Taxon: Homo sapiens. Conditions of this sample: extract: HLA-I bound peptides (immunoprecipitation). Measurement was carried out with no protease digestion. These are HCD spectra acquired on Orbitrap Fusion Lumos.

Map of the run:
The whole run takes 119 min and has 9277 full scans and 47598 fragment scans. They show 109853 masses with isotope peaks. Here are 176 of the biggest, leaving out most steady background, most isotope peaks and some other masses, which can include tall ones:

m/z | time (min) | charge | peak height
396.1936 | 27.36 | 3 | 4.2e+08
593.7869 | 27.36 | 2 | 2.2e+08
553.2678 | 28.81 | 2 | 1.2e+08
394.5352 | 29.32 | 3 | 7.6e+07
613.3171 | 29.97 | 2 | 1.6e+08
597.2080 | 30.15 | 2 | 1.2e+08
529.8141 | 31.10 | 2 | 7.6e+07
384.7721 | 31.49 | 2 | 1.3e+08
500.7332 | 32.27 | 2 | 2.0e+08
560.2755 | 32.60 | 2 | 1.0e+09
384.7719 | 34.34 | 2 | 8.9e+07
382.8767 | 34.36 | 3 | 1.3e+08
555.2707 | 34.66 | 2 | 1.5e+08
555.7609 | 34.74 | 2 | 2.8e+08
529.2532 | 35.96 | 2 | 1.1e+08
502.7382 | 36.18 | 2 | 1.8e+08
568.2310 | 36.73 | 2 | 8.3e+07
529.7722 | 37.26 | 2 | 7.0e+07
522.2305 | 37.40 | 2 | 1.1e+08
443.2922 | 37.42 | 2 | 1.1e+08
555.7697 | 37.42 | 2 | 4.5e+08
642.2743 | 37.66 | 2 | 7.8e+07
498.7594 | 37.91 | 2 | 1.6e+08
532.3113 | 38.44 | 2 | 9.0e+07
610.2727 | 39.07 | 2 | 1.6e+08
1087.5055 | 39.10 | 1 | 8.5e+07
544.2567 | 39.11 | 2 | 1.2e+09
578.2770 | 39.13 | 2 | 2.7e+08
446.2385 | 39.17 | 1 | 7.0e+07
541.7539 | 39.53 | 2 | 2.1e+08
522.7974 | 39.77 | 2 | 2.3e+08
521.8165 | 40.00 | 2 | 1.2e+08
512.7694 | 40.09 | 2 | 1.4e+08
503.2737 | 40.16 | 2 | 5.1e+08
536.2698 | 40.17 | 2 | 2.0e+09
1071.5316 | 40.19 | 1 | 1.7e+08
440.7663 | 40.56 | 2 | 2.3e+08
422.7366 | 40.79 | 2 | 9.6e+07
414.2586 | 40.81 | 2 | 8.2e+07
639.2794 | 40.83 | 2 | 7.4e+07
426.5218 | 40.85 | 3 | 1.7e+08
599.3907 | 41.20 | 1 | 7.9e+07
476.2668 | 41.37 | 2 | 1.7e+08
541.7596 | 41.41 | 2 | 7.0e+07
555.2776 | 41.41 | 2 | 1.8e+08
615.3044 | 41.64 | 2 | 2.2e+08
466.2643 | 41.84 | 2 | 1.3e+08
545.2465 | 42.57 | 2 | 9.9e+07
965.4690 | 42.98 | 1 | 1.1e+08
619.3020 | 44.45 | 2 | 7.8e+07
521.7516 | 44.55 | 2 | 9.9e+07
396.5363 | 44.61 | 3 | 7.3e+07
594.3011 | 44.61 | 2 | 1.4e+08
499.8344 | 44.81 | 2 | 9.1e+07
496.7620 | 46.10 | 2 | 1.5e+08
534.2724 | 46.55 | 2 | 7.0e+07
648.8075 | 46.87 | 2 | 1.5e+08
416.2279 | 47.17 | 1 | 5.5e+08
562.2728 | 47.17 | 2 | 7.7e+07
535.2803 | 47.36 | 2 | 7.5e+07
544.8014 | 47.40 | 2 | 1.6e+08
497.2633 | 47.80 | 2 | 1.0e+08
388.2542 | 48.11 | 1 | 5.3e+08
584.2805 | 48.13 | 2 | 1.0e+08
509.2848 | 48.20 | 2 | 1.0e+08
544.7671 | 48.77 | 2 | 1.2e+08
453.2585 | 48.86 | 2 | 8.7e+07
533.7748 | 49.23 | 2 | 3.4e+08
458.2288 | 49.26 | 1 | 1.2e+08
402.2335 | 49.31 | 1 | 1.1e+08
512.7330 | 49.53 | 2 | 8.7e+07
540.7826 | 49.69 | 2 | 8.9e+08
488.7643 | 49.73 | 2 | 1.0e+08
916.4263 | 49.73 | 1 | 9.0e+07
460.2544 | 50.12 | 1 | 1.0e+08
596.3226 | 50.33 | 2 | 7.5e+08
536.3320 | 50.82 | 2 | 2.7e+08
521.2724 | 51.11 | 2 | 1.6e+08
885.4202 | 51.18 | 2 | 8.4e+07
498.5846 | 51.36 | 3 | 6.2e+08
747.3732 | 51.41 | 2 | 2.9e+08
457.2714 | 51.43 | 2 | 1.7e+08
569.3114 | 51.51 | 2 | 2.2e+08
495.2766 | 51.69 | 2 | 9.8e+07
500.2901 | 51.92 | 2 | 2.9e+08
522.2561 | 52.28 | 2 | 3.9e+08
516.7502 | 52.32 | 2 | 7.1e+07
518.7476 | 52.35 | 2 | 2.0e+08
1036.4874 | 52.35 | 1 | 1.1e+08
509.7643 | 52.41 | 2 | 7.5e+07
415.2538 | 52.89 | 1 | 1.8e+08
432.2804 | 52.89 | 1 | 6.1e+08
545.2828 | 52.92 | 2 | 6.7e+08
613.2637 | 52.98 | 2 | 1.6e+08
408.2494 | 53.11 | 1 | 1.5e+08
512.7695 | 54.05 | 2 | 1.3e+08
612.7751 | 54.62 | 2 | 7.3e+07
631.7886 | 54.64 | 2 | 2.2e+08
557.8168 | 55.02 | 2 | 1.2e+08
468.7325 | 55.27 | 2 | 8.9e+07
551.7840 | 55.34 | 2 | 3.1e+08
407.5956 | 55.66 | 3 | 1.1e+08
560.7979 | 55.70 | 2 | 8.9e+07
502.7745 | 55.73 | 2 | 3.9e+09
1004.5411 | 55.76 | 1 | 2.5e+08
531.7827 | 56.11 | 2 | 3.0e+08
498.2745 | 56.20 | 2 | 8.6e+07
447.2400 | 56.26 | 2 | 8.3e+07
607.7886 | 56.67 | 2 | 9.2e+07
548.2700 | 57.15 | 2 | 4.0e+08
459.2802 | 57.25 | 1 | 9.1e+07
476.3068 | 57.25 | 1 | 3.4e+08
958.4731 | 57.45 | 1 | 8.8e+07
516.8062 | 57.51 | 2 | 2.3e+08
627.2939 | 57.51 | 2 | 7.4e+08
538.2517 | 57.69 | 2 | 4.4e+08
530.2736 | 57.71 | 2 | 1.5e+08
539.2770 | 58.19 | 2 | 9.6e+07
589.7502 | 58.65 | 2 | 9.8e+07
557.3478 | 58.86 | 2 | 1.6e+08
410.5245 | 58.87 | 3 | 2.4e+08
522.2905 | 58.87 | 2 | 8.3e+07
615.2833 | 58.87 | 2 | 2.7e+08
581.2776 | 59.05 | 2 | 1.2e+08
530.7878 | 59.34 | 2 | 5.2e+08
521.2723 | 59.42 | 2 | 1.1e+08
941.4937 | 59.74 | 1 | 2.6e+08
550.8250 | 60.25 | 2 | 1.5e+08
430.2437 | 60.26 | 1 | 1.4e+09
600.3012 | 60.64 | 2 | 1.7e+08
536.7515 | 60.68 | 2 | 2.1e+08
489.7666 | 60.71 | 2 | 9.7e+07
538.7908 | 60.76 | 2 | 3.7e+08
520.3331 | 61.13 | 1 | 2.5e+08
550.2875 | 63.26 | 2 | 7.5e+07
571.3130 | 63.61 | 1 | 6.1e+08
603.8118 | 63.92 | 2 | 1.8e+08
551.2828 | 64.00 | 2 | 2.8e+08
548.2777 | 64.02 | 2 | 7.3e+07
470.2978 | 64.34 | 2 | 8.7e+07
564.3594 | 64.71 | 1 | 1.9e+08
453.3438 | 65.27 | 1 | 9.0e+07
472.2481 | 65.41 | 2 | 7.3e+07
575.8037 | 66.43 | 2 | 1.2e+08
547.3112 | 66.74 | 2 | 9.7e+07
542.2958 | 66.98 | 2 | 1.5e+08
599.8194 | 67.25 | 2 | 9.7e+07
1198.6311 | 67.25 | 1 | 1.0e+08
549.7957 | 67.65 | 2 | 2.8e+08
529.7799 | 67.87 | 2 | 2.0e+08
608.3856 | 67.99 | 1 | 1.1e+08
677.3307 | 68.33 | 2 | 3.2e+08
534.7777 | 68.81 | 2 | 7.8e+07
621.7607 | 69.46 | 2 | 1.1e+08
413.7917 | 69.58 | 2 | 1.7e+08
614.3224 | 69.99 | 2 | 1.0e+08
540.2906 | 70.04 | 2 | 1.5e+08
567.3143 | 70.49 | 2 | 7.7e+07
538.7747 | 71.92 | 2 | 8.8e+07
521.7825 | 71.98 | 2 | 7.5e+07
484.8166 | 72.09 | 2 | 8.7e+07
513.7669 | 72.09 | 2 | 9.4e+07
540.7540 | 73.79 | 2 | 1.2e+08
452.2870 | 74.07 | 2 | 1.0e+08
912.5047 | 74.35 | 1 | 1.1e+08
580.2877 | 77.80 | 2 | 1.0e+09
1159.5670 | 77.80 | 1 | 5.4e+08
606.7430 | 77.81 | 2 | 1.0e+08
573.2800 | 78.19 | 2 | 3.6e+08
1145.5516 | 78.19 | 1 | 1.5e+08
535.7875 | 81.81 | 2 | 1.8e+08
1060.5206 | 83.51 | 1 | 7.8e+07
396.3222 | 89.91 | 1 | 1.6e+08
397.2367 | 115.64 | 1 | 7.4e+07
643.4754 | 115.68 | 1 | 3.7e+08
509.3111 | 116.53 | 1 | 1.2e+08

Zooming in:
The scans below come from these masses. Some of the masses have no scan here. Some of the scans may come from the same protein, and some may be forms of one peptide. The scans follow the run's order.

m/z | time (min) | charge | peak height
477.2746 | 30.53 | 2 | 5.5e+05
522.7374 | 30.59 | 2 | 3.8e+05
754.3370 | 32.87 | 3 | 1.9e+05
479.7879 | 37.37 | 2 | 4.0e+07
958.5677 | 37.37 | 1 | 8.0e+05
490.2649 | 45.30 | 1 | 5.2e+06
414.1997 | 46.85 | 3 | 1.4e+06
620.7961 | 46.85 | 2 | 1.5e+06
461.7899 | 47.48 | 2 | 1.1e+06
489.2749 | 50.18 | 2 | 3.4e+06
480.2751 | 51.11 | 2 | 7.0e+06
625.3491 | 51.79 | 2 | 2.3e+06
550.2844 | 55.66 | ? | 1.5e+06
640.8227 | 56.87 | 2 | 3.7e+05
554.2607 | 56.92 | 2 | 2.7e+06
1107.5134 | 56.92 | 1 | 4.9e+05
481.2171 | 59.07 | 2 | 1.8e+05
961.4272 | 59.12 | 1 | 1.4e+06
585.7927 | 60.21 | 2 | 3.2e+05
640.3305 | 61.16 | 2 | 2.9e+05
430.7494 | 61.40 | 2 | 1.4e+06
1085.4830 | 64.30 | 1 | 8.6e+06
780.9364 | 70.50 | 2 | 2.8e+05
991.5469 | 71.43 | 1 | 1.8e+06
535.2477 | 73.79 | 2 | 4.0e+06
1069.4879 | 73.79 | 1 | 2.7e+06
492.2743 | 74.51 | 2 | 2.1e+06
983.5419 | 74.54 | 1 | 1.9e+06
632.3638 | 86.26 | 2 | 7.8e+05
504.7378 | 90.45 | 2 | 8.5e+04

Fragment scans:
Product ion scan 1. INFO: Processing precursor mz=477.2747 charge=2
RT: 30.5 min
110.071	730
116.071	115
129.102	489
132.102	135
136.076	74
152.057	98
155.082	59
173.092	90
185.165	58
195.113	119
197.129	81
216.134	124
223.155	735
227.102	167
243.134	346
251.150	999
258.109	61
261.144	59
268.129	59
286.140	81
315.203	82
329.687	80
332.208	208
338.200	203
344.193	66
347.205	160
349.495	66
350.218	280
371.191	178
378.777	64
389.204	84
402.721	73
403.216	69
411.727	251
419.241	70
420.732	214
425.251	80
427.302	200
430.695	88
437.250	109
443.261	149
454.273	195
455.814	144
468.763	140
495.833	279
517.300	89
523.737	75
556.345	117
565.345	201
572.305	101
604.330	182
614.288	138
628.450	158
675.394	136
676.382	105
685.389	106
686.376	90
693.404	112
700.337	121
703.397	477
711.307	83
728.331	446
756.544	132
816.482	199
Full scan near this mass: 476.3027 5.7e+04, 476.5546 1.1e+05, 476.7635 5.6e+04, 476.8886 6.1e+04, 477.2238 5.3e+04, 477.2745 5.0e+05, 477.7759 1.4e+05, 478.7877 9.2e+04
Proposed peptide: HLVSKQEL (0.99)
From: Large subunit GTPase 1 homolog (LSG1, Q9H089)
Marked peaks: y1 at 132.102, y2 at 261.144, y3 at 389.204, y4 at 517.300, y5 at 604.330, y6 at 703.397, y7 at 816.482, b2 at 251.150, b3 at 350.218, b4 at 437.250, b5 at 565.345, b6 at 693.404, b6^2+ at 347.205, b7^2+ at 411.727, y2-H2O at 243.134, y3-H2O at 371.191, y6-H2O at 685.389, y6-NH3 at 686.376, b3-H2O at 332.208, b4-H2O at 419.241, b6-H2O at 675.394, b6-NH3 at 676.382, b6-H2O^2+ at 338.200, b7-H2O^2+ at 402.721, b7-NH3^2+ at 403.216, a2 at 223.155, prec-NH3^2+ at 468.763, internal SK at 216.134, internal QE at 258.109, internal VSK at 315.203, internal SKQ at 344.193, internal VSKQ at 443.261, imm(H) at 110.071

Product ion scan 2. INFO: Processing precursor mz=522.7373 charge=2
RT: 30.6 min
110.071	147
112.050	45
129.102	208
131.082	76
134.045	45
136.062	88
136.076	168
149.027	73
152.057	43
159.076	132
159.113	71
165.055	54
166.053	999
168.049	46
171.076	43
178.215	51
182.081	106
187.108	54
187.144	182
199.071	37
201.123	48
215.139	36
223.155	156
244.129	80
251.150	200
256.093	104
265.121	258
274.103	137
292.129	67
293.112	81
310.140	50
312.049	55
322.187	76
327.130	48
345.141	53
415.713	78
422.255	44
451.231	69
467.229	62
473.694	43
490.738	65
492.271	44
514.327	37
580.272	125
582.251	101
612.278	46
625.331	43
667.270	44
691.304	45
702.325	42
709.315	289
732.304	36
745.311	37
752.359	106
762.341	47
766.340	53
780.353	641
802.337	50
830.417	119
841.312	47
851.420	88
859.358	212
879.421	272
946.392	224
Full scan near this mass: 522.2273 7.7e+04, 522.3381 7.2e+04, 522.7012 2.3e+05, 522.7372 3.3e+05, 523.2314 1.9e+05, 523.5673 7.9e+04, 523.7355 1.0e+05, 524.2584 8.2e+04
Proposed peptide: HIAEEEAVM(ox) (0.99)
From: Next to BRCA1 gene 1 protein (NBR1, Q14596)
Marked peaks: y1 at 166.053, y2 at 265.121, b2 at 251.150, b3 at 322.187, b4 at 451.231, b5 at 580.272, b6 at 709.315, b7 at 780.353, b8 at 879.421, y2-CH4SO at 201.123, b6-H2O at 691.304, b7-H2O at 762.341, a2 at 223.155, a7 at 752.359, a8 at 851.420, prec-CH4SO^2+ at 490.738, imm(H) at 110.071

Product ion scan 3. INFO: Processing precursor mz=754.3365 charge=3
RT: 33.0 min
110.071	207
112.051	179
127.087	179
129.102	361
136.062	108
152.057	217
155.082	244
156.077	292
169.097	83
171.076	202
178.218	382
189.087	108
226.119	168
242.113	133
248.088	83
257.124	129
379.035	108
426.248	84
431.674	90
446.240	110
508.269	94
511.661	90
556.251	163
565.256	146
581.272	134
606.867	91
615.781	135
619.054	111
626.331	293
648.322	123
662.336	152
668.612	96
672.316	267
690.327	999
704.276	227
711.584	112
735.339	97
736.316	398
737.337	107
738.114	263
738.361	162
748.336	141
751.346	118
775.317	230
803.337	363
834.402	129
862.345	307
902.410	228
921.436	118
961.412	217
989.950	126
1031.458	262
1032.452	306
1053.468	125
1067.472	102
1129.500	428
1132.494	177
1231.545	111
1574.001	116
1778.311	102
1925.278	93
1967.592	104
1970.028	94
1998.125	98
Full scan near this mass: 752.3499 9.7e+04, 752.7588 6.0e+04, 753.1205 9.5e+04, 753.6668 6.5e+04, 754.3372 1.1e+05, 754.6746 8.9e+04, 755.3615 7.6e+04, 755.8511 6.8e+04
Proposed peptide: KDSEEDVVETPAVSHDEHTH (0.99)
From: Lipoamide acyltransferase component of branched-chain alpha-keto acid dehydrogenase complex, mitochondrial (DBT, P11182)
Marked peaks: y1 at 156.077, y2 at 257.124, y6 at 775.317, y7 at 862.345, y7^2+ at 431.674, y8 at 961.412, y9 at 1032.452, y10 at 1129.500, y10^2+ at 565.256, y11^2+ at 615.781, b6 at 704.276, b7 at 803.337, b8 at 902.410, b9 at 1031.458, b10 at 1132.494, b19^2+ at 1053.468, y10-H2O^2+ at 556.251, b2-H2O at 226.119, b14-NH3^2+ at 735.339, prec-H2O^3+ at 748.336, imm(H) at 110.071

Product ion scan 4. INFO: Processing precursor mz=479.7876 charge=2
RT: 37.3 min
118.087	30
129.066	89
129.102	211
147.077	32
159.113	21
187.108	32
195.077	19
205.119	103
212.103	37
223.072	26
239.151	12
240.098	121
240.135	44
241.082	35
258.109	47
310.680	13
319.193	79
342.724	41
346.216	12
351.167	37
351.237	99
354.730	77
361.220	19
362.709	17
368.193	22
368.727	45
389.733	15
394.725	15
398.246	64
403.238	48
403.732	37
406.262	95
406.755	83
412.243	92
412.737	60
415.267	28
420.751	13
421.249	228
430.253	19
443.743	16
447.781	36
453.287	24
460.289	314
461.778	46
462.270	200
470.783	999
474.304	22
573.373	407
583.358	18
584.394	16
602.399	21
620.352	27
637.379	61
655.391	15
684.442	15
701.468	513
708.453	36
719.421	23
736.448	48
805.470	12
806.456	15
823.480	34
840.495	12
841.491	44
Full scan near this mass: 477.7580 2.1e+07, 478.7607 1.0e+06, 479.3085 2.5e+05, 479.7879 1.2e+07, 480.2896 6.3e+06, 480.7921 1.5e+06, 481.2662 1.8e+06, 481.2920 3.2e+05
Proposed peptide: EQKIRVSV (0.99)
From: Ketohexokinase (KHK, P50053)
Marked peaks: y1 at 118.087, y2 at 205.119, y4 at 460.289, y5 at 573.373, y6 at 701.468, y6^2+ at 351.237, y7^2+ at 415.267, b2 at 258.109, b5 at 655.391, b7 at 841.491, b7^2+ at 421.249, y2-H2O at 187.108, y6-NH3 at 684.442, y6-NH3^2+ at 342.724, y7-H2O^2+ at 406.262, y7-NH3^2+ at 406.755, b2-H2O at 240.098, b2-NH3 at 241.082, b3-H2O at 368.193, b5-H2O at 637.379, b5-H2O^2+ at 319.193, b6-H2O at 736.448, b6-H2O^2+ at 368.727, b7-H2O at 823.480, b7-H2O^2+ at 412.243, b7-NH3^2+ at 412.737, prec-H2O^2+ at 470.783

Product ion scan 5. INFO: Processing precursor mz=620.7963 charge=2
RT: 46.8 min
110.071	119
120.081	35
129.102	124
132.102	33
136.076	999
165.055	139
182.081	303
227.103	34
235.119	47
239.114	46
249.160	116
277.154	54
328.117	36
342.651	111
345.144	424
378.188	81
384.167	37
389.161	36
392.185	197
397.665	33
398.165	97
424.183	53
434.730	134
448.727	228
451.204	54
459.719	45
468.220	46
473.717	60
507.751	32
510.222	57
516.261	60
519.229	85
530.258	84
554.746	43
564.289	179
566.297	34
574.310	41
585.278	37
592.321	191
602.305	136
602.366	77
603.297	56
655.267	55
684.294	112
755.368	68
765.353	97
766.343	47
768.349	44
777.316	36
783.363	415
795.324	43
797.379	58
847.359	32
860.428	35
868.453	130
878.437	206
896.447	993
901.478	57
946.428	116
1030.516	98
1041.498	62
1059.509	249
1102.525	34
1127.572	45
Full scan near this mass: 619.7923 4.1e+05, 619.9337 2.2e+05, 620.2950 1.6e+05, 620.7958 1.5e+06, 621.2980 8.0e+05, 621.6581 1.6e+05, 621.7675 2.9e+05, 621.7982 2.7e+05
Proposed peptide: KSDHTDVLYY (0.99)
From: Transcriptional protein SWT1 (SWT1, Q5T5J6)
Marked peaks: y1 at 182.081, y2 at 345.144, b4 at 468.220, b6 at 684.294, b6^2+ at 342.651, b7 at 783.363, b7^2+ at 392.185, b8 at 896.447, b8^2+ at 448.727, b9 at 1059.509, b9^2+ at 530.258, y6-H2O at 755.368, b7-H2O at 765.353, b7-NH3 at 766.343, b8-H2O at 878.437, b9-H2O at 1041.498, a8 at 868.453, internal HT at 239.114, internal LY-CO at 249.160, internal LY at 277.154, imm(H) at 110.071, imm(Y) at 136.076

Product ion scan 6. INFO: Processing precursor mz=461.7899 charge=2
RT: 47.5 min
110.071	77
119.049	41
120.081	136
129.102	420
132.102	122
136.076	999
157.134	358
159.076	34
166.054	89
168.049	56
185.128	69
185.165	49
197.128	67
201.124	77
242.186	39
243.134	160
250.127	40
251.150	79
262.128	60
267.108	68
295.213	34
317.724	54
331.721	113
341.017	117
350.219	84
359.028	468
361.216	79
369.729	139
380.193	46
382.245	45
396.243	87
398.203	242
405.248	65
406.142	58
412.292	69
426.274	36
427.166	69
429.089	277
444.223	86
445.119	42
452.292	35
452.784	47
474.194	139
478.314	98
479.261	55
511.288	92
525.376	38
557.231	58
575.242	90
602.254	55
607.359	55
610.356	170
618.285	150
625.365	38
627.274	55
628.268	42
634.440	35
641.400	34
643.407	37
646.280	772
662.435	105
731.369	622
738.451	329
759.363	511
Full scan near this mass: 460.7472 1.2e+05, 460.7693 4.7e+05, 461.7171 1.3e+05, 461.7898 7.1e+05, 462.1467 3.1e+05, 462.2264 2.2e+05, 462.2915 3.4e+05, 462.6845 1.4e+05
Proposed peptide: ALKVIHEL (0.99)
From: DNA topoisomerase 2-beta (TOP2B, Q02880)
Marked peaks: y1 at 132.102, y3 at 398.203, y4 at 511.288, y5 at 610.356, y6 at 738.451, y6^2+ at 369.729, y7^2+ at 426.274, b2 at 185.128, b4 at 412.292, b5 at 525.376, b6 at 662.435, b6^2+ at 331.721, b7^2+ at 396.243, y2-H2O at 243.134, y3-H2O at 380.193, y6-NH3^2+ at 361.216, b3-H2O at 295.213, a2 at 157.134, a6 at 634.440, prec-H2O^2+ at 452.784, internal VIH at 350.219, internal KVIH at 478.314, internal VIHE at 479.261, imm(H) at 110.071

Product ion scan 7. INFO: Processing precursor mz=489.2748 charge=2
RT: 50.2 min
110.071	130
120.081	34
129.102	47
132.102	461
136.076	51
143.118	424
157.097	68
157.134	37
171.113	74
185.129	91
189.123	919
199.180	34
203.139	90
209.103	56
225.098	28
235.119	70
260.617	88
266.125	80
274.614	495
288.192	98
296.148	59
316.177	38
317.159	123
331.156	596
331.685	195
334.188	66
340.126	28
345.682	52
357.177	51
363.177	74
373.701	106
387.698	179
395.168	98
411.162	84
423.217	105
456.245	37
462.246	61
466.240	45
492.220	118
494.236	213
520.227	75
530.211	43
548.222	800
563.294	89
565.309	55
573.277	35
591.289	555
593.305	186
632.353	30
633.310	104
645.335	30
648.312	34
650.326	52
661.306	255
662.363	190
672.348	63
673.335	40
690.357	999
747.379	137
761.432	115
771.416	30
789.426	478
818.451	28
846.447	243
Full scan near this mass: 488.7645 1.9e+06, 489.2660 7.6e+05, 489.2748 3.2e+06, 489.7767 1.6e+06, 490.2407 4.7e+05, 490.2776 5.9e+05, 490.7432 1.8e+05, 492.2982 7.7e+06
Proposed peptide: VPHQEVVGL (0.99)
From: Protein phosphatase 1F (PPM1F, P49593)
Marked peaks: y1 at 132.102, y2 at 189.123, y3 at 288.192, b3 at 334.188, b4 at 462.246, b5 at 591.289, b5^2+ at 296.148, b6 at 690.357, b6^2+ at 345.682, b7 at 789.426, b8 at 846.447, y2-H2O at 171.113, b3-H2O at 316.177, b5-H2O at 573.277, b6-H2O at 672.348, b6-NH3 at 673.335, b7-H2O at 771.416, a5 at 563.294, a6 at 662.363, a7 at 761.432, a8 at 818.451, internal VG-CO at 129.102, internal VG at 157.097, internal PH at 235.119, internal HQ at 266.125, internal QEV at 357.177, internal PHQ at 363.177, internal HQE at 395.168, internal QEVV at 456.245, internal PHQE at 492.220, internal HQEV at 494.236, imm(H) at 110.071

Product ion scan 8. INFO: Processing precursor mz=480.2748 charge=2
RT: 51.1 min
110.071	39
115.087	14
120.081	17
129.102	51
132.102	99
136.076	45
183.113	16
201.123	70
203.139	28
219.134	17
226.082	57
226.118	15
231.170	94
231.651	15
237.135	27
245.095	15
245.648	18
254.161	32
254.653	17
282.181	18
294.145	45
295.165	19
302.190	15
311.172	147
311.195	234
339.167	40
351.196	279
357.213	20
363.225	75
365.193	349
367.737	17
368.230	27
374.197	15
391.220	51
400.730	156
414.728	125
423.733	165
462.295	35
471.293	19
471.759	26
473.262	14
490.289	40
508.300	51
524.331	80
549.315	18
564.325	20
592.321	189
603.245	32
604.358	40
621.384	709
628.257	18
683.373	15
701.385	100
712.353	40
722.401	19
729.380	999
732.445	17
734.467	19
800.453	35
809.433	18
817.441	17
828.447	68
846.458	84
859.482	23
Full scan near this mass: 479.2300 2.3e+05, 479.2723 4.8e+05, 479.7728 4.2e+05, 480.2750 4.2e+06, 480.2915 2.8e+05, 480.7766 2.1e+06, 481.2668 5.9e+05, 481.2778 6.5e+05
Proposed peptide: (pyro)-QNIPRHVL (0.99)
From: Large subunit GTPase 1 homolog (LSG1, Q9H089)
Marked peaks: y1 at 132.102, y2 at 231.170, y3 at 368.230, y4 at 524.331, y5 at 621.384, y5^2+ at 311.195, y6 at 734.467, y6^2+ at 367.737, b2 at 226.082, b3 at 339.167, b5 at 592.321, b6 at 729.380, b6^2+ at 365.193, b7 at 828.447, b7^2+ at 414.728, y5-NH3 at 604.358, b6-NH3 at 712.353, a3 at 311.172, a5 at 564.325, a6 at 701.385, a7 at 800.453, prec-NH3^2+ at 471.759, internal HV at 237.135, internal PR at 254.161, internal PRH at 391.220, internal PRHV at 490.289, imm(H) at 110.071

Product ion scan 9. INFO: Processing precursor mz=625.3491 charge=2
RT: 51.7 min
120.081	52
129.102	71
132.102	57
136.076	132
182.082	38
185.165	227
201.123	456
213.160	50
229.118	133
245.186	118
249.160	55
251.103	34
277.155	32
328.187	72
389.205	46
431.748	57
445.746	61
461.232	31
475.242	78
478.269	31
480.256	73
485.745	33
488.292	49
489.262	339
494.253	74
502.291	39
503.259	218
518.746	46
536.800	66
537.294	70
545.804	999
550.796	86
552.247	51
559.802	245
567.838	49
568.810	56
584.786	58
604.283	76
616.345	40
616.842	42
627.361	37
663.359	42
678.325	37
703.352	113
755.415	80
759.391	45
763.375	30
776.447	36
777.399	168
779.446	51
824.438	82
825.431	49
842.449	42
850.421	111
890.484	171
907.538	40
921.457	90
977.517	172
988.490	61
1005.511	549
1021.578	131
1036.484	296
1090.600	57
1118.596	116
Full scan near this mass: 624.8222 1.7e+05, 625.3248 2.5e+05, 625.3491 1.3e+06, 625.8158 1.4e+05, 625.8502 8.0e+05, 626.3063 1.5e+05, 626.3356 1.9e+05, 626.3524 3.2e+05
Proposed peptide: DINKRGASYIL (0.99)
From: Leukocyte elastase inhibitor (SERPINB1, P30740)
Marked peaks: y1 at 132.102, y2 at 245.186, y7 at 779.446, y8 at 907.538, y9 at 1021.578, y10^2+ at 567.838, b2 at 229.118, b5 at 627.361, b7 at 755.415, b8 at 842.449, b9 at 1005.511, b9^2+ at 503.259, b10 at 1118.596, b10^2+ at 559.802, y9-H2O^2+ at 502.291, b8-H2O at 824.438, b9-NH3 at 988.490, b9-H2O^2+ at 494.253, b10-H2O^2+ at 550.796, a2 at 201.123, a9 at 977.517, a10 at 1090.600, prec-H2O^2+ at 616.345, prec-NH3^2+ at 616.842, internal YI-CO at 249.160, internal SY at 251.103, internal YI at 277.155, imm(Y) at 136.076

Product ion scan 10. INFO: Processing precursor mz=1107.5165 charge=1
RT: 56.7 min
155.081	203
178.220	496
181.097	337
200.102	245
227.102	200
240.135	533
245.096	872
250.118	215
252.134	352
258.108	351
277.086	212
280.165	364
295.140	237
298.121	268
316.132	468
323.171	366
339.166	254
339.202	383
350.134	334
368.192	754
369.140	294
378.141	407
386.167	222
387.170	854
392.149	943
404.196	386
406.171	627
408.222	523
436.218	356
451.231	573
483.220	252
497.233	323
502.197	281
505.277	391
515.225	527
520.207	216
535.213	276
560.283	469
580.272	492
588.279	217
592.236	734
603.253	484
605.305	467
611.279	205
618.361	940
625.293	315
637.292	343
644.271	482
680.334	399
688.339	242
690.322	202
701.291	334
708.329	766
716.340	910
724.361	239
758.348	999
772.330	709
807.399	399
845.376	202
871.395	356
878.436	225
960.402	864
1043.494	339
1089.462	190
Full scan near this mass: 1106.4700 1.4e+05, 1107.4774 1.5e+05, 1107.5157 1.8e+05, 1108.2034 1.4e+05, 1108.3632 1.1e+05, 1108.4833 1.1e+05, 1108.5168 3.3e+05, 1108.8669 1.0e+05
Proposed peptide: M(ox)PAAQEGAVAF (0.99)
From: Tapasin (TAPBP, O15533)
Marked peaks: b2 at 245.096, b3 at 316.132, b4 at 387.170, b5 at 515.225, b6 at 644.271, b7 at 701.291, b8 at 772.330, b9 at 871.395, b2-CH4SO at 181.097, b3-CH4SO at 252.134, b4-CH4SO at 323.171, b5-CH4SO at 451.231, b6-CH4SO at 580.272, b7-CH4SO at 637.292, b8-CH4SO at 708.329, b9-CH4SO at 807.399, b10-CH4SO at 878.436

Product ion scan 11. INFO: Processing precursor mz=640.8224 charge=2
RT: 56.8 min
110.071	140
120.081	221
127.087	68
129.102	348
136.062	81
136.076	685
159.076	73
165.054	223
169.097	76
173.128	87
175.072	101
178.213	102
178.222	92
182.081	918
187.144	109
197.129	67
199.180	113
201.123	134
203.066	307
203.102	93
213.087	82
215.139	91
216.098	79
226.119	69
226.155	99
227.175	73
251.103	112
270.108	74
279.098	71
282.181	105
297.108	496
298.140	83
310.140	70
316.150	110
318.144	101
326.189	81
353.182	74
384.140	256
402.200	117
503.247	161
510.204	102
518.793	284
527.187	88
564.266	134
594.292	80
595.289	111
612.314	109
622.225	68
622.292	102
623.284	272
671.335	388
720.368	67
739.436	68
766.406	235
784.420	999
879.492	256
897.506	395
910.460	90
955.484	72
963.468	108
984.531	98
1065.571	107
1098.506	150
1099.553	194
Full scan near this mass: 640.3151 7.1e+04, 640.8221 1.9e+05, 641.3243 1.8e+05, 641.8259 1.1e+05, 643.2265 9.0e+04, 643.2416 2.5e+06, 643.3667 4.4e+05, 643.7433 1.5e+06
Proposed peptide: GTDKTPALISDY (0.99)
From: DNA topoisomerase 2-beta (TOP2B, Q02880)
Marked peaks: y1 at 182.081, y2 at 297.108, y3 at 384.140, y11^2+ at 612.314, b2 at 159.076, b4 at 402.200, b5 at 503.247, b7 at 671.335, b8 at 784.420, b9 at 897.506, b10 at 984.531, b11 at 1099.553, y2-H2O at 279.098, b8-H2O at 766.406, b9-H2O at 879.492, internal PA at 169.097, internal IS-CO at 173.128, internal SD-CO at 175.072, internal LI-CO at 199.180, internal IS at 201.123, internal SD at 203.066, internal LI at 227.175, internal PAL at 282.181, internal ISD-H2O at 298.140, internal ISD at 316.150, imm(Y) at 136.076

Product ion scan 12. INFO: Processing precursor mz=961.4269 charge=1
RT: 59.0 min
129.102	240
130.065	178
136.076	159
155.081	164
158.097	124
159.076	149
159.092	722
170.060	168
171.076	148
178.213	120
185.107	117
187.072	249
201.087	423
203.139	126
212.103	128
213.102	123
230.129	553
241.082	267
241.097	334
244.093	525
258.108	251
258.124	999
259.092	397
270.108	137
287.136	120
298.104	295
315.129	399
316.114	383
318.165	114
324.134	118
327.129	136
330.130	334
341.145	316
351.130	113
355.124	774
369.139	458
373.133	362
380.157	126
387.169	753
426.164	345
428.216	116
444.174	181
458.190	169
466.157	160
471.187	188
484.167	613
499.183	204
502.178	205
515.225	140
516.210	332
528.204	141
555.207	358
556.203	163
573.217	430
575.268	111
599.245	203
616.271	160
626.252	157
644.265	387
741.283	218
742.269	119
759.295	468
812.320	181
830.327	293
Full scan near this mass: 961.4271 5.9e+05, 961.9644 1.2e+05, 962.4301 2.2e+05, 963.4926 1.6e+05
Proposed peptide: WAEEGADAL (0.99)
From: Ketohexokinase (KHK, P50053)
Marked peaks: y2 at 203.139, y3 at 318.165, y6 at 575.268, b2 at 258.124, b3 at 387.169, b4 at 516.210, b6 at 644.265, b7 at 759.295, b8 at 830.327, y5-H2O at 428.216, b6-H2O at 626.252, b7-H2O at 741.283, b8-H2O at 812.320, a2 at 230.129, a6 at 616.271, internal GAD at 244.093, internal EGA at 258.108, internal EEG-H2O at 298.104, internal GADA at 315.129, internal EEG at 316.114, internal AEE at 330.130, internal EGAD at 373.133, imm(W) at 159.092

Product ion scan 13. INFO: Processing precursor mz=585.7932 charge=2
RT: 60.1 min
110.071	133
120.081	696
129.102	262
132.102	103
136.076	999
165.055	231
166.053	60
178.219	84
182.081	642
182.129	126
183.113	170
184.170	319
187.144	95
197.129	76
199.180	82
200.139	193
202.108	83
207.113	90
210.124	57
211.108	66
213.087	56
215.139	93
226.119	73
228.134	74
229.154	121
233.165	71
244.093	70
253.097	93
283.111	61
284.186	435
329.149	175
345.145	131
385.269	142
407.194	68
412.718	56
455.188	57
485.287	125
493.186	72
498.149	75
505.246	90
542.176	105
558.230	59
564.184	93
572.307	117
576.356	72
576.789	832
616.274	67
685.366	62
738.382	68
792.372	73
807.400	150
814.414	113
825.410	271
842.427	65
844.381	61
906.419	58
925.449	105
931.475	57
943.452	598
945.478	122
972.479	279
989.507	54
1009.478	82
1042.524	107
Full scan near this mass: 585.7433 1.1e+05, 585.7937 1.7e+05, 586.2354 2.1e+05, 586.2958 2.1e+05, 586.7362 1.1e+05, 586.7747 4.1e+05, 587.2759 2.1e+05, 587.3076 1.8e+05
Proposed peptide: QVEERLSFY (0.99)
From: Nucleolar protein 56 (NOP56, O00567)
Marked peaks: y1 at 182.081, y2 at 329.149, y5 at 685.366, y6 at 814.414, y7 at 943.452, y8 at 1042.524, b2 at 228.134, b8 at 989.507, y7-H2O at 925.449, b2-H2O at 210.124, b2-NH3 at 211.108, b6-NH3 at 738.382, b7-NH3 at 825.410, b7-H2O^2+ at 412.718, b8-NH3 at 972.479, a2 at 200.139, prec-H2O^2+ at 576.789, imm(F) at 120.081, imm(Y) at 136.076

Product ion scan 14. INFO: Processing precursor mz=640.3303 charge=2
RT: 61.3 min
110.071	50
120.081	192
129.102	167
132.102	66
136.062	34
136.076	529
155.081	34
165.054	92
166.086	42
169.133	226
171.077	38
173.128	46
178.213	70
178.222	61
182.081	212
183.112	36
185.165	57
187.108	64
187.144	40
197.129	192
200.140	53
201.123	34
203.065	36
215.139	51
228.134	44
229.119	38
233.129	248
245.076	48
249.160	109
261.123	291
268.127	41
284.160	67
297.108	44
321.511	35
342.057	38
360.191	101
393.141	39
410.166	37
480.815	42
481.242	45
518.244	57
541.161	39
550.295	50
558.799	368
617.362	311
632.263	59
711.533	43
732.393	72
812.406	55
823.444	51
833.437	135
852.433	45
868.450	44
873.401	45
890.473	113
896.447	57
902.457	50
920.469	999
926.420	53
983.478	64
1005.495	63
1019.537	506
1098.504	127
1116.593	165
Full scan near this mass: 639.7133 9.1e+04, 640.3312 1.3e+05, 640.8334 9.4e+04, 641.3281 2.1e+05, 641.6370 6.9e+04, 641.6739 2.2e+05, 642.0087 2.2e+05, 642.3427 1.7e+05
Proposed peptide: YPVSTDTRDLL (0.99)
From: Neurobeachin (NBEA, Q8NFP9)
Marked peaks: y1 at 132.102, y5 at 617.362, y6 at 732.393, y7 at 833.437, y8 at 920.469, y9 at 1019.537, y10 at 1116.593, y10^2+ at 558.799, b2 at 261.123, b3 at 360.191, b9^2+ at 518.244, y8-H2O at 902.457, a2 at 233.129, internal PV-CO at 169.133, internal VS at 187.108, internal PV at 197.129, internal DL-CO at 201.123, internal DL at 229.119, internal PVS at 284.160, imm(Y) at 136.076

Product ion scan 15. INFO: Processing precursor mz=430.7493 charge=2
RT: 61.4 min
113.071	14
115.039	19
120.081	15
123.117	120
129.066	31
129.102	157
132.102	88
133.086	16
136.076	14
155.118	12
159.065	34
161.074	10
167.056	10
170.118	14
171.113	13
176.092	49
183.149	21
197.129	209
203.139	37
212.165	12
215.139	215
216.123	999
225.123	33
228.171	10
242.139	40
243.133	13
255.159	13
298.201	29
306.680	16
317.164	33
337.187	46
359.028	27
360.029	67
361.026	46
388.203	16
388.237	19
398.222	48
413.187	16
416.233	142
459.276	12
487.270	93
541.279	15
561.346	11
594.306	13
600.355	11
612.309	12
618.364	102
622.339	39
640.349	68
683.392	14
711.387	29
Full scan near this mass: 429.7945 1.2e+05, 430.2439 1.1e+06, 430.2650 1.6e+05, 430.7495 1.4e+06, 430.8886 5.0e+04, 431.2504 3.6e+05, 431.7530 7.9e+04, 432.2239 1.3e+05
Proposed peptide: EIGMKVAL (0.99)
From: Scaffold protein ILK (ILK, Q13418)
Marked peaks: y1 at 132.102, y2 at 203.139, y5 at 561.346, y6 at 618.364, b2 at 243.133, b2-H2O at 225.123, b4-H2O at 413.187, b5-H2O at 541.279, b6-H2O at 640.349, b7-H2O at 711.387, a2 at 215.139

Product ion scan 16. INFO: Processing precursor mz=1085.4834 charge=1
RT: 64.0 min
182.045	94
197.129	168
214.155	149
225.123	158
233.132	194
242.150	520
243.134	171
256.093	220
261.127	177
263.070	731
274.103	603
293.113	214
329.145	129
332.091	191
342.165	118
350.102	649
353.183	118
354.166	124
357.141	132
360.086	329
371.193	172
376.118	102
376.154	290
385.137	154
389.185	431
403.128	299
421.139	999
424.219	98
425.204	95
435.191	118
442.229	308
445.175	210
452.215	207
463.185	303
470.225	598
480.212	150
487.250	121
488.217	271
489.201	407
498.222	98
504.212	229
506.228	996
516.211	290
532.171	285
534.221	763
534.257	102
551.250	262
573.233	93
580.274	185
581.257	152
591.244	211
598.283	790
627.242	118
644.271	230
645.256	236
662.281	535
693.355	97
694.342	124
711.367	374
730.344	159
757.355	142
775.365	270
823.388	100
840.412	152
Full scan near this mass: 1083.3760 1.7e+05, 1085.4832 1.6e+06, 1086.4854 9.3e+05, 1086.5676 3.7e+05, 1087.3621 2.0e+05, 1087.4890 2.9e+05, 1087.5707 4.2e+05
Proposed peptide: ASDM(ox)LQLEY (0.99)
From: Kelch repeat and BTB domain-containing protein 6 (KBTBD6, Q86V97) (or a close relative)
Marked peaks: b3 at 274.103, b4 at 421.139, b5 at 534.221, b6 at 662.281, b7 at 775.365, y2-H2O at 293.113, y4-H2O at 534.257, b4-CH4SO at 357.141, b4-H2O at 403.128, b5-CH4SO at 470.225, b5-H2O at 516.211, b6-CH4SO at 598.283, b6-H2O at 644.271, b6-NH3 at 645.256, b7-CH4SO at 711.367, b7-H2O at 757.355, b8-CH4SO at 840.412, a5 at 506.228, internal SDM(ox)-H2O at 332.091, internal SDM(ox) at 350.102, internal QLE-H2O at 353.183, internal QLE at 371.193, internal DM(ox)L at 376.154, internal M(ox)LQ at 389.185, internal SDM(ox)L at 463.185, internal DM(ox)LQ at 504.212

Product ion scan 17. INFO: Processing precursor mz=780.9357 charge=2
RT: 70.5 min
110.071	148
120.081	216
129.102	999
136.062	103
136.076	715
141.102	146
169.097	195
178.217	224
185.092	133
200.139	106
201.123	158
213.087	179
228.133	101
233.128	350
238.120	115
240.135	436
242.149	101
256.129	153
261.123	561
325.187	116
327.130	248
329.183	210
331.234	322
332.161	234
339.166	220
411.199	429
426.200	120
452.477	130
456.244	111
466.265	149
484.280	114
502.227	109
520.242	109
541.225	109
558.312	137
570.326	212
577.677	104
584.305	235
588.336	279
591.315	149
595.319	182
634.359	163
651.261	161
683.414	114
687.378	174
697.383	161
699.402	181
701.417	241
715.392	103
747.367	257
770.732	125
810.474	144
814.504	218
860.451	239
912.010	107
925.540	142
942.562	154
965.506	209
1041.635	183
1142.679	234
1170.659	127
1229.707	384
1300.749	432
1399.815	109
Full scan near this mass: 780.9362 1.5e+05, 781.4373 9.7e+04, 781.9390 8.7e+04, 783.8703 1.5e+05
Proposed peptide: YPASTVQILGAEKAL (0.99)
From: Nucleolar protein 56 (NOP56, O00567)
Marked peaks: y3 at 331.234, y6 at 588.336, y7 at 701.417, y8 at 814.504, y9 at 942.562, y10 at 1041.635, y11 at 1142.679, y12 at 1229.707, y13 at 1300.749, y14^2+ at 699.402, b2 at 261.123, b3 at 332.161, b5 at 520.242, b7 at 747.367, b8 at 860.451, b14^2+ at 715.392, y6-H2O at 570.326, y7-H2O at 683.414, y9-NH3 at 925.540, b5-H2O at 502.227, a2 at 233.128, internal PA-CO at 141.102, internal PA at 169.097, internal KA at 200.139, internal TV at 201.123, internal VQ at 228.133, internal PAS-H2O at 238.120, internal QI at 242.149, internal PAS at 256.129, internal TVQ at 329.183, internal PASTV at 456.244, internal PASTVQ at 584.305, imm(Y) at 136.076

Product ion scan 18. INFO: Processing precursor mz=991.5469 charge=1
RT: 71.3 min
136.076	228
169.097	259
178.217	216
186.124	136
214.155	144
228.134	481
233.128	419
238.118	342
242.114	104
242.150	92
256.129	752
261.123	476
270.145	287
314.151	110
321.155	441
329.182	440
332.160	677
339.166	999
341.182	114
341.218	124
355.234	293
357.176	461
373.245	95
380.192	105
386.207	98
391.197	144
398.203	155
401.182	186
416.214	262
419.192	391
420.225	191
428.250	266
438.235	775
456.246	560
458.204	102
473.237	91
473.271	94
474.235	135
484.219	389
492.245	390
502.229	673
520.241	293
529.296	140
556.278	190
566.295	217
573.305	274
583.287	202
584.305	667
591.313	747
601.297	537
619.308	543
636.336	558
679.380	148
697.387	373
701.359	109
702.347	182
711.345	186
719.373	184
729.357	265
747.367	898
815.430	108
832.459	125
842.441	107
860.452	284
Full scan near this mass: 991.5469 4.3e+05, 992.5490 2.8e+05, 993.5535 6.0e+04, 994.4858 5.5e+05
Relative to scan 17, the neutral mass is about 569.32 Da lighter. Shared peaks include scan 17's b2, b3, b5, b7 and b8. Shifted by that mass: scan 17's y9 to 373.245 (y3 here).
Proposed peptide: YPASTVQIL (0.99)
From: Nucleolar protein 56 (NOP56, O00567)
Marked peaks: y3 at 373.245, b2 at 261.123, b3 at 332.160, b4 at 419.192, b5 at 520.241, b6 at 619.308, b7 at 747.367, b8 at 860.452, y3-H2O at 355.234, b4-H2O at 401.182, b5-H2O at 502.229, b6-H2O at 601.297, b7-H2O at 729.357, b8-H2O at 842.441, a2 at 233.128, a4 at 391.197, a5 at 492.245, a6 at 591.313, a7 at 719.373, a8 at 832.459, internal PAS-H2O at 238.118, internal PAS at 256.129, internal TVQ at 329.182, internal VQI at 341.218, internal PAST at 357.176, internal STVQ at 416.214, internal PASTV at 456.246, internal PASTVQ at 584.305, imm(Y) at 136.076

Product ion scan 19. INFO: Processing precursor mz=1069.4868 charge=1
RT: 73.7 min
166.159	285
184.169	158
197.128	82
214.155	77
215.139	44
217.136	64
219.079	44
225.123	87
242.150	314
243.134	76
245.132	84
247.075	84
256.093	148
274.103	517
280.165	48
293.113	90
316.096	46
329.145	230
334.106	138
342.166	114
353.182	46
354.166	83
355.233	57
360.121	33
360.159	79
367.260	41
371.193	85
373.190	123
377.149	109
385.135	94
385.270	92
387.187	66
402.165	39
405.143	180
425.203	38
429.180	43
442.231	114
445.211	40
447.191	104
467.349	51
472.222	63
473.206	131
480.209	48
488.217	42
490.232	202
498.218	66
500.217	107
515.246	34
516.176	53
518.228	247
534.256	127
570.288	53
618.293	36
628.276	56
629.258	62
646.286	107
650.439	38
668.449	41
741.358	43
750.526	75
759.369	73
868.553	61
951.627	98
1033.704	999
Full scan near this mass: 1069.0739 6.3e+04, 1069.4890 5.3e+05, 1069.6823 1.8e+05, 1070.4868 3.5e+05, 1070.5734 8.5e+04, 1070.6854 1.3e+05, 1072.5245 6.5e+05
Against scan 16, this peptide measures about 16.00 Da lighter. Shared peaks include scan 16's b3. Shifted by that mass: that scan's b4 to 405.143, b5 to 518.228, b6 to 646.286, b7 to 759.369.
Proposed peptide: ASDMLQLEY (0.99)
From: Kelch repeat and BTB domain-containing protein 6 (KBTBD6, Q86V97) (or a close relative)
Marked peaks: b3 at 274.103, b4 at 405.143, b5 at 518.228, b6 at 646.286, b7 at 759.369, y2-H2O at 293.113, y4-H2O at 534.256, b5-H2O at 500.217, b6-H2O at 628.276, b6-NH3 at 629.258, b7-H2O at 741.358, a4 at 377.149, a5 at 490.232, a6 at 618.293, internal SDM-H2O at 316.096, internal SDM at 334.106, internal QLE-H2O at 353.182, internal LQL at 355.233, internal DML at 360.159, internal QLE at 371.193, internal MLQ at 373.190, internal SDML at 447.191, internal DMLQ at 488.217

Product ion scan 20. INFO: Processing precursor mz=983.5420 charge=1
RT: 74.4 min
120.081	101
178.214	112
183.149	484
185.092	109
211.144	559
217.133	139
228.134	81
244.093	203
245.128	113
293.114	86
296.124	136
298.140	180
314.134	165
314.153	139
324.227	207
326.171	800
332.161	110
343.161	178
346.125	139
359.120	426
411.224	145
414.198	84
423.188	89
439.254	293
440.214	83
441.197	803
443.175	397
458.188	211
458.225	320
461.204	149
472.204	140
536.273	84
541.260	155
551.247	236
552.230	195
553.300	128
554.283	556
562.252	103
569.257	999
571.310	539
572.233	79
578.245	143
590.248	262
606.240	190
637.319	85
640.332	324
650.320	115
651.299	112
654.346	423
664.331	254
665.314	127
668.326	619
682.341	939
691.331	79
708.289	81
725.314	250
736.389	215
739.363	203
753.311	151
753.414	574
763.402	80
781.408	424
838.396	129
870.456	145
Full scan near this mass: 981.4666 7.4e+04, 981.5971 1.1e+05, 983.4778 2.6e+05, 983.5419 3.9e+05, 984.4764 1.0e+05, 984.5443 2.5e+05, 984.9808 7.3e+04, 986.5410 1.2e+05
Proposed peptide: LPLDDQVAL (0.85) / PLDDQVALL (0.10)
Different peptides fit this precursor.
From: Hepatocyte nuclear factor 4-alpha (HNF4A, P41235) (or a close relative)
Marked peaks under the best match: y8 at 870.456, b2 at 211.144, b3 at 324.227, b4 at 439.254, b5 at 554.283, b6 at 682.341, b7 at 781.408, b5-H2O at 536.273, b6-H2O at 664.331, b6-NH3 at 665.314, b7-H2O at 763.402, a2 at 183.149, a6 at 654.346, a7 at 753.414, internal PLD at 326.171, internal DQV at 343.161, internal DDQ at 359.120, internal DQVA at 414.198, internal PLDD at 441.197, internal DDQV at 458.188, internal LDDQ at 472.204, internal PLDDQ at 569.257, internal PLDDQV at 668.326

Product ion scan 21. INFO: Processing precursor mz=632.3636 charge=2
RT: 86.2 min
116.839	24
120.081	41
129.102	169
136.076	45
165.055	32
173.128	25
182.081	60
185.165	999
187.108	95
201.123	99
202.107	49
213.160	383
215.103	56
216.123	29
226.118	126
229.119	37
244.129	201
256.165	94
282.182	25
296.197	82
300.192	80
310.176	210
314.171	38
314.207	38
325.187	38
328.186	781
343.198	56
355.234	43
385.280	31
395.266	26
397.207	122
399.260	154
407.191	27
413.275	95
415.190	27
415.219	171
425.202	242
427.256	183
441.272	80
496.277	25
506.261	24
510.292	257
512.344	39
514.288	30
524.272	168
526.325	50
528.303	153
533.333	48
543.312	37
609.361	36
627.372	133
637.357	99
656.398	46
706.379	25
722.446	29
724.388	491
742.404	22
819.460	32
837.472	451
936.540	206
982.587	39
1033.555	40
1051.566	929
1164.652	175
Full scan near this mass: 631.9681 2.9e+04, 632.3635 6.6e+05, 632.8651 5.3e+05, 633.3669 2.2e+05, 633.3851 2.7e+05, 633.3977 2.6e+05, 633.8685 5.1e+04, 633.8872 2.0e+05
Proposed peptide: VLDVISLVDKY (0.99)
From: Ketohexokinase (KHK, P50053)
Marked peaks: y1 at 182.081, y2 at 310.176, y3 at 425.202, y4 at 524.272, y5 at 637.357, y6 at 724.388, y7 at 837.472, y8 at 936.540, y9 at 1051.566, y10 at 1164.652, b2 at 213.160, b3 at 328.186, b4 at 427.256, b6 at 627.372, y3-H2O at 407.191, y4-H2O at 506.261, y6-H2O at 706.379, y7-H2O at 819.460, y9-H2O at 1033.555, b6-H2O at 609.361, b7-H2O at 722.446, a2 at 185.165, a3 at 300.192, a4 at 399.260, internal IS-CO at 173.128, internal DV-CO at 187.108, internal IS at 201.123, internal DV at 215.103, internal LD at 229.119, internal DK at 244.129, internal ISL-H2O at 296.197, internal ISL at 314.207, internal VDK at 343.198, internal VISL at 413.275, internal DVIS at 415.219, internal LDVI at 441.272, imm(Y) at 136.076

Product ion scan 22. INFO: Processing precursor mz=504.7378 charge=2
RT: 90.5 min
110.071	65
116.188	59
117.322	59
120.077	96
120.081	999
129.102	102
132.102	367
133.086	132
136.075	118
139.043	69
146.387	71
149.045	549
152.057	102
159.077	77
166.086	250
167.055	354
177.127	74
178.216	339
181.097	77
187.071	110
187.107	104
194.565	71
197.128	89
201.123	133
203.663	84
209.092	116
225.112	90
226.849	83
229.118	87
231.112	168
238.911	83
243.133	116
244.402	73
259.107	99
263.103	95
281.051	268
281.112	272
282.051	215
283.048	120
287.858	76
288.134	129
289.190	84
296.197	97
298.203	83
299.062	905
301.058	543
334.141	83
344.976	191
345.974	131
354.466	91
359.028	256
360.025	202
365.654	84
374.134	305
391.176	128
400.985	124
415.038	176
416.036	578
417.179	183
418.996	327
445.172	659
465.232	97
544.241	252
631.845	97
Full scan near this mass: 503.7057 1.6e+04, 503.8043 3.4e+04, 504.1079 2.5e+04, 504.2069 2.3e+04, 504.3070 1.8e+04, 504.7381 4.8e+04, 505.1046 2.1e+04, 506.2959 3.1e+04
Proposed peptide: none found

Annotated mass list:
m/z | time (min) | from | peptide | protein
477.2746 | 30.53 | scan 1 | HLVSKQEL | LSG1
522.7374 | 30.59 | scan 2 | HIAEEEAVM(ox) | NBR1
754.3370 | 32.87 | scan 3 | KDSEEDVVETPAVSHDEHTH | DBT
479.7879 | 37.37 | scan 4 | EQKIRVSV | KHK
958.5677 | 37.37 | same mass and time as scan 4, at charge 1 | EQKIRVSV | KHK
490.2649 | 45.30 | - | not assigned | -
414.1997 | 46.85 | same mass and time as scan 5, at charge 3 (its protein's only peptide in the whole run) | KSDHTDVLYY | SWT1 (rests on one peptide)
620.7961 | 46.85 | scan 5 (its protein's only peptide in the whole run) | KSDHTDVLYY | SWT1 (rests on one peptide)
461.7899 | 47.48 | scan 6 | ALKVIHEL | TOP2B
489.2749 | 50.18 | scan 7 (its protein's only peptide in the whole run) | VPHQEVVGL | PPM1F (rests on one peptide)
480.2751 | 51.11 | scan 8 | (pyro)-QNIPRHVL | LSG1
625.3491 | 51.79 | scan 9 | DINKRGASYIL | SERPINB1
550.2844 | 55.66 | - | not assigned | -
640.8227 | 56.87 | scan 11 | GTDKTPALISDY | TOP2B
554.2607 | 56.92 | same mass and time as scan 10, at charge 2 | M(ox)PAAQEGAVAF | TAPBP
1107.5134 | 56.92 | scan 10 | M(ox)PAAQEGAVAF | TAPBP
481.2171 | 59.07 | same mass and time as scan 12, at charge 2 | WAEEGADAL | KHK
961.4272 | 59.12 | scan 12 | WAEEGADAL | KHK
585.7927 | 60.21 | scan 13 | QVEERLSFY | NOP56
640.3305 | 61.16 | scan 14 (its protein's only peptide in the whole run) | YPVSTDTRDLL | NBEA (rests on one peptide)
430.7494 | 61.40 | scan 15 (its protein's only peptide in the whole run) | EIGMKVAL | ILK (rests on one peptide)
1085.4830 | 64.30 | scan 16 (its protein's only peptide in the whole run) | ASDM(ox)LQLEY | KBTBD6 (or a close relative) (rests on one peptide)
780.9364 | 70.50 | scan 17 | YPASTVQILGAEKAL | NOP56
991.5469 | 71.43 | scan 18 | YPASTVQIL | NOP56
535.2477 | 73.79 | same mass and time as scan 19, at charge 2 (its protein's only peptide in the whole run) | ASDMLQLEY | KBTBD6 (or a close relative) (rests on one peptide)
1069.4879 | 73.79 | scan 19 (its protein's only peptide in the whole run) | ASDMLQLEY | KBTBD6 (or a close relative) (rests on one peptide)
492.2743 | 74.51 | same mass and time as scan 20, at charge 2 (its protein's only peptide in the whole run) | LPLDDQVAL | HNF4A (or a close relative) (rests on one peptide)
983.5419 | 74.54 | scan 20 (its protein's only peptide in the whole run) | LPLDDQVAL | HNF4A (or a close relative) (rests on one peptide)
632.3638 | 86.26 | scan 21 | VLDVISLVDKY | KHK
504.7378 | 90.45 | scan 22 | not assigned | -

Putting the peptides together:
- Scans 1 and 8: 2 peptides of Large subunit GTPase 1 homolog (LSG1, Q9H089). These scans cover residues 362-369 and 476-483 of its 658 residues.
- Scans 4, 12 and 21: 3 peptides of Ketohexokinase (KHK, P50053). These scans cover residues 13-23, 163-170 and 225-233 of its 298 residues.
- Scans 6 and 11: 2 peptides of DNA topoisomerase 2-beta (TOP2B, Q02880). These scans cover residues 306-313 and 967-978 of its 1626 residues.
- Scans 13, 17 and 18: 3 peptides of Nucleolar protein 56 (NOP56, O00567). These scans cover residues 321-335 and 400-408 of its 594 residues.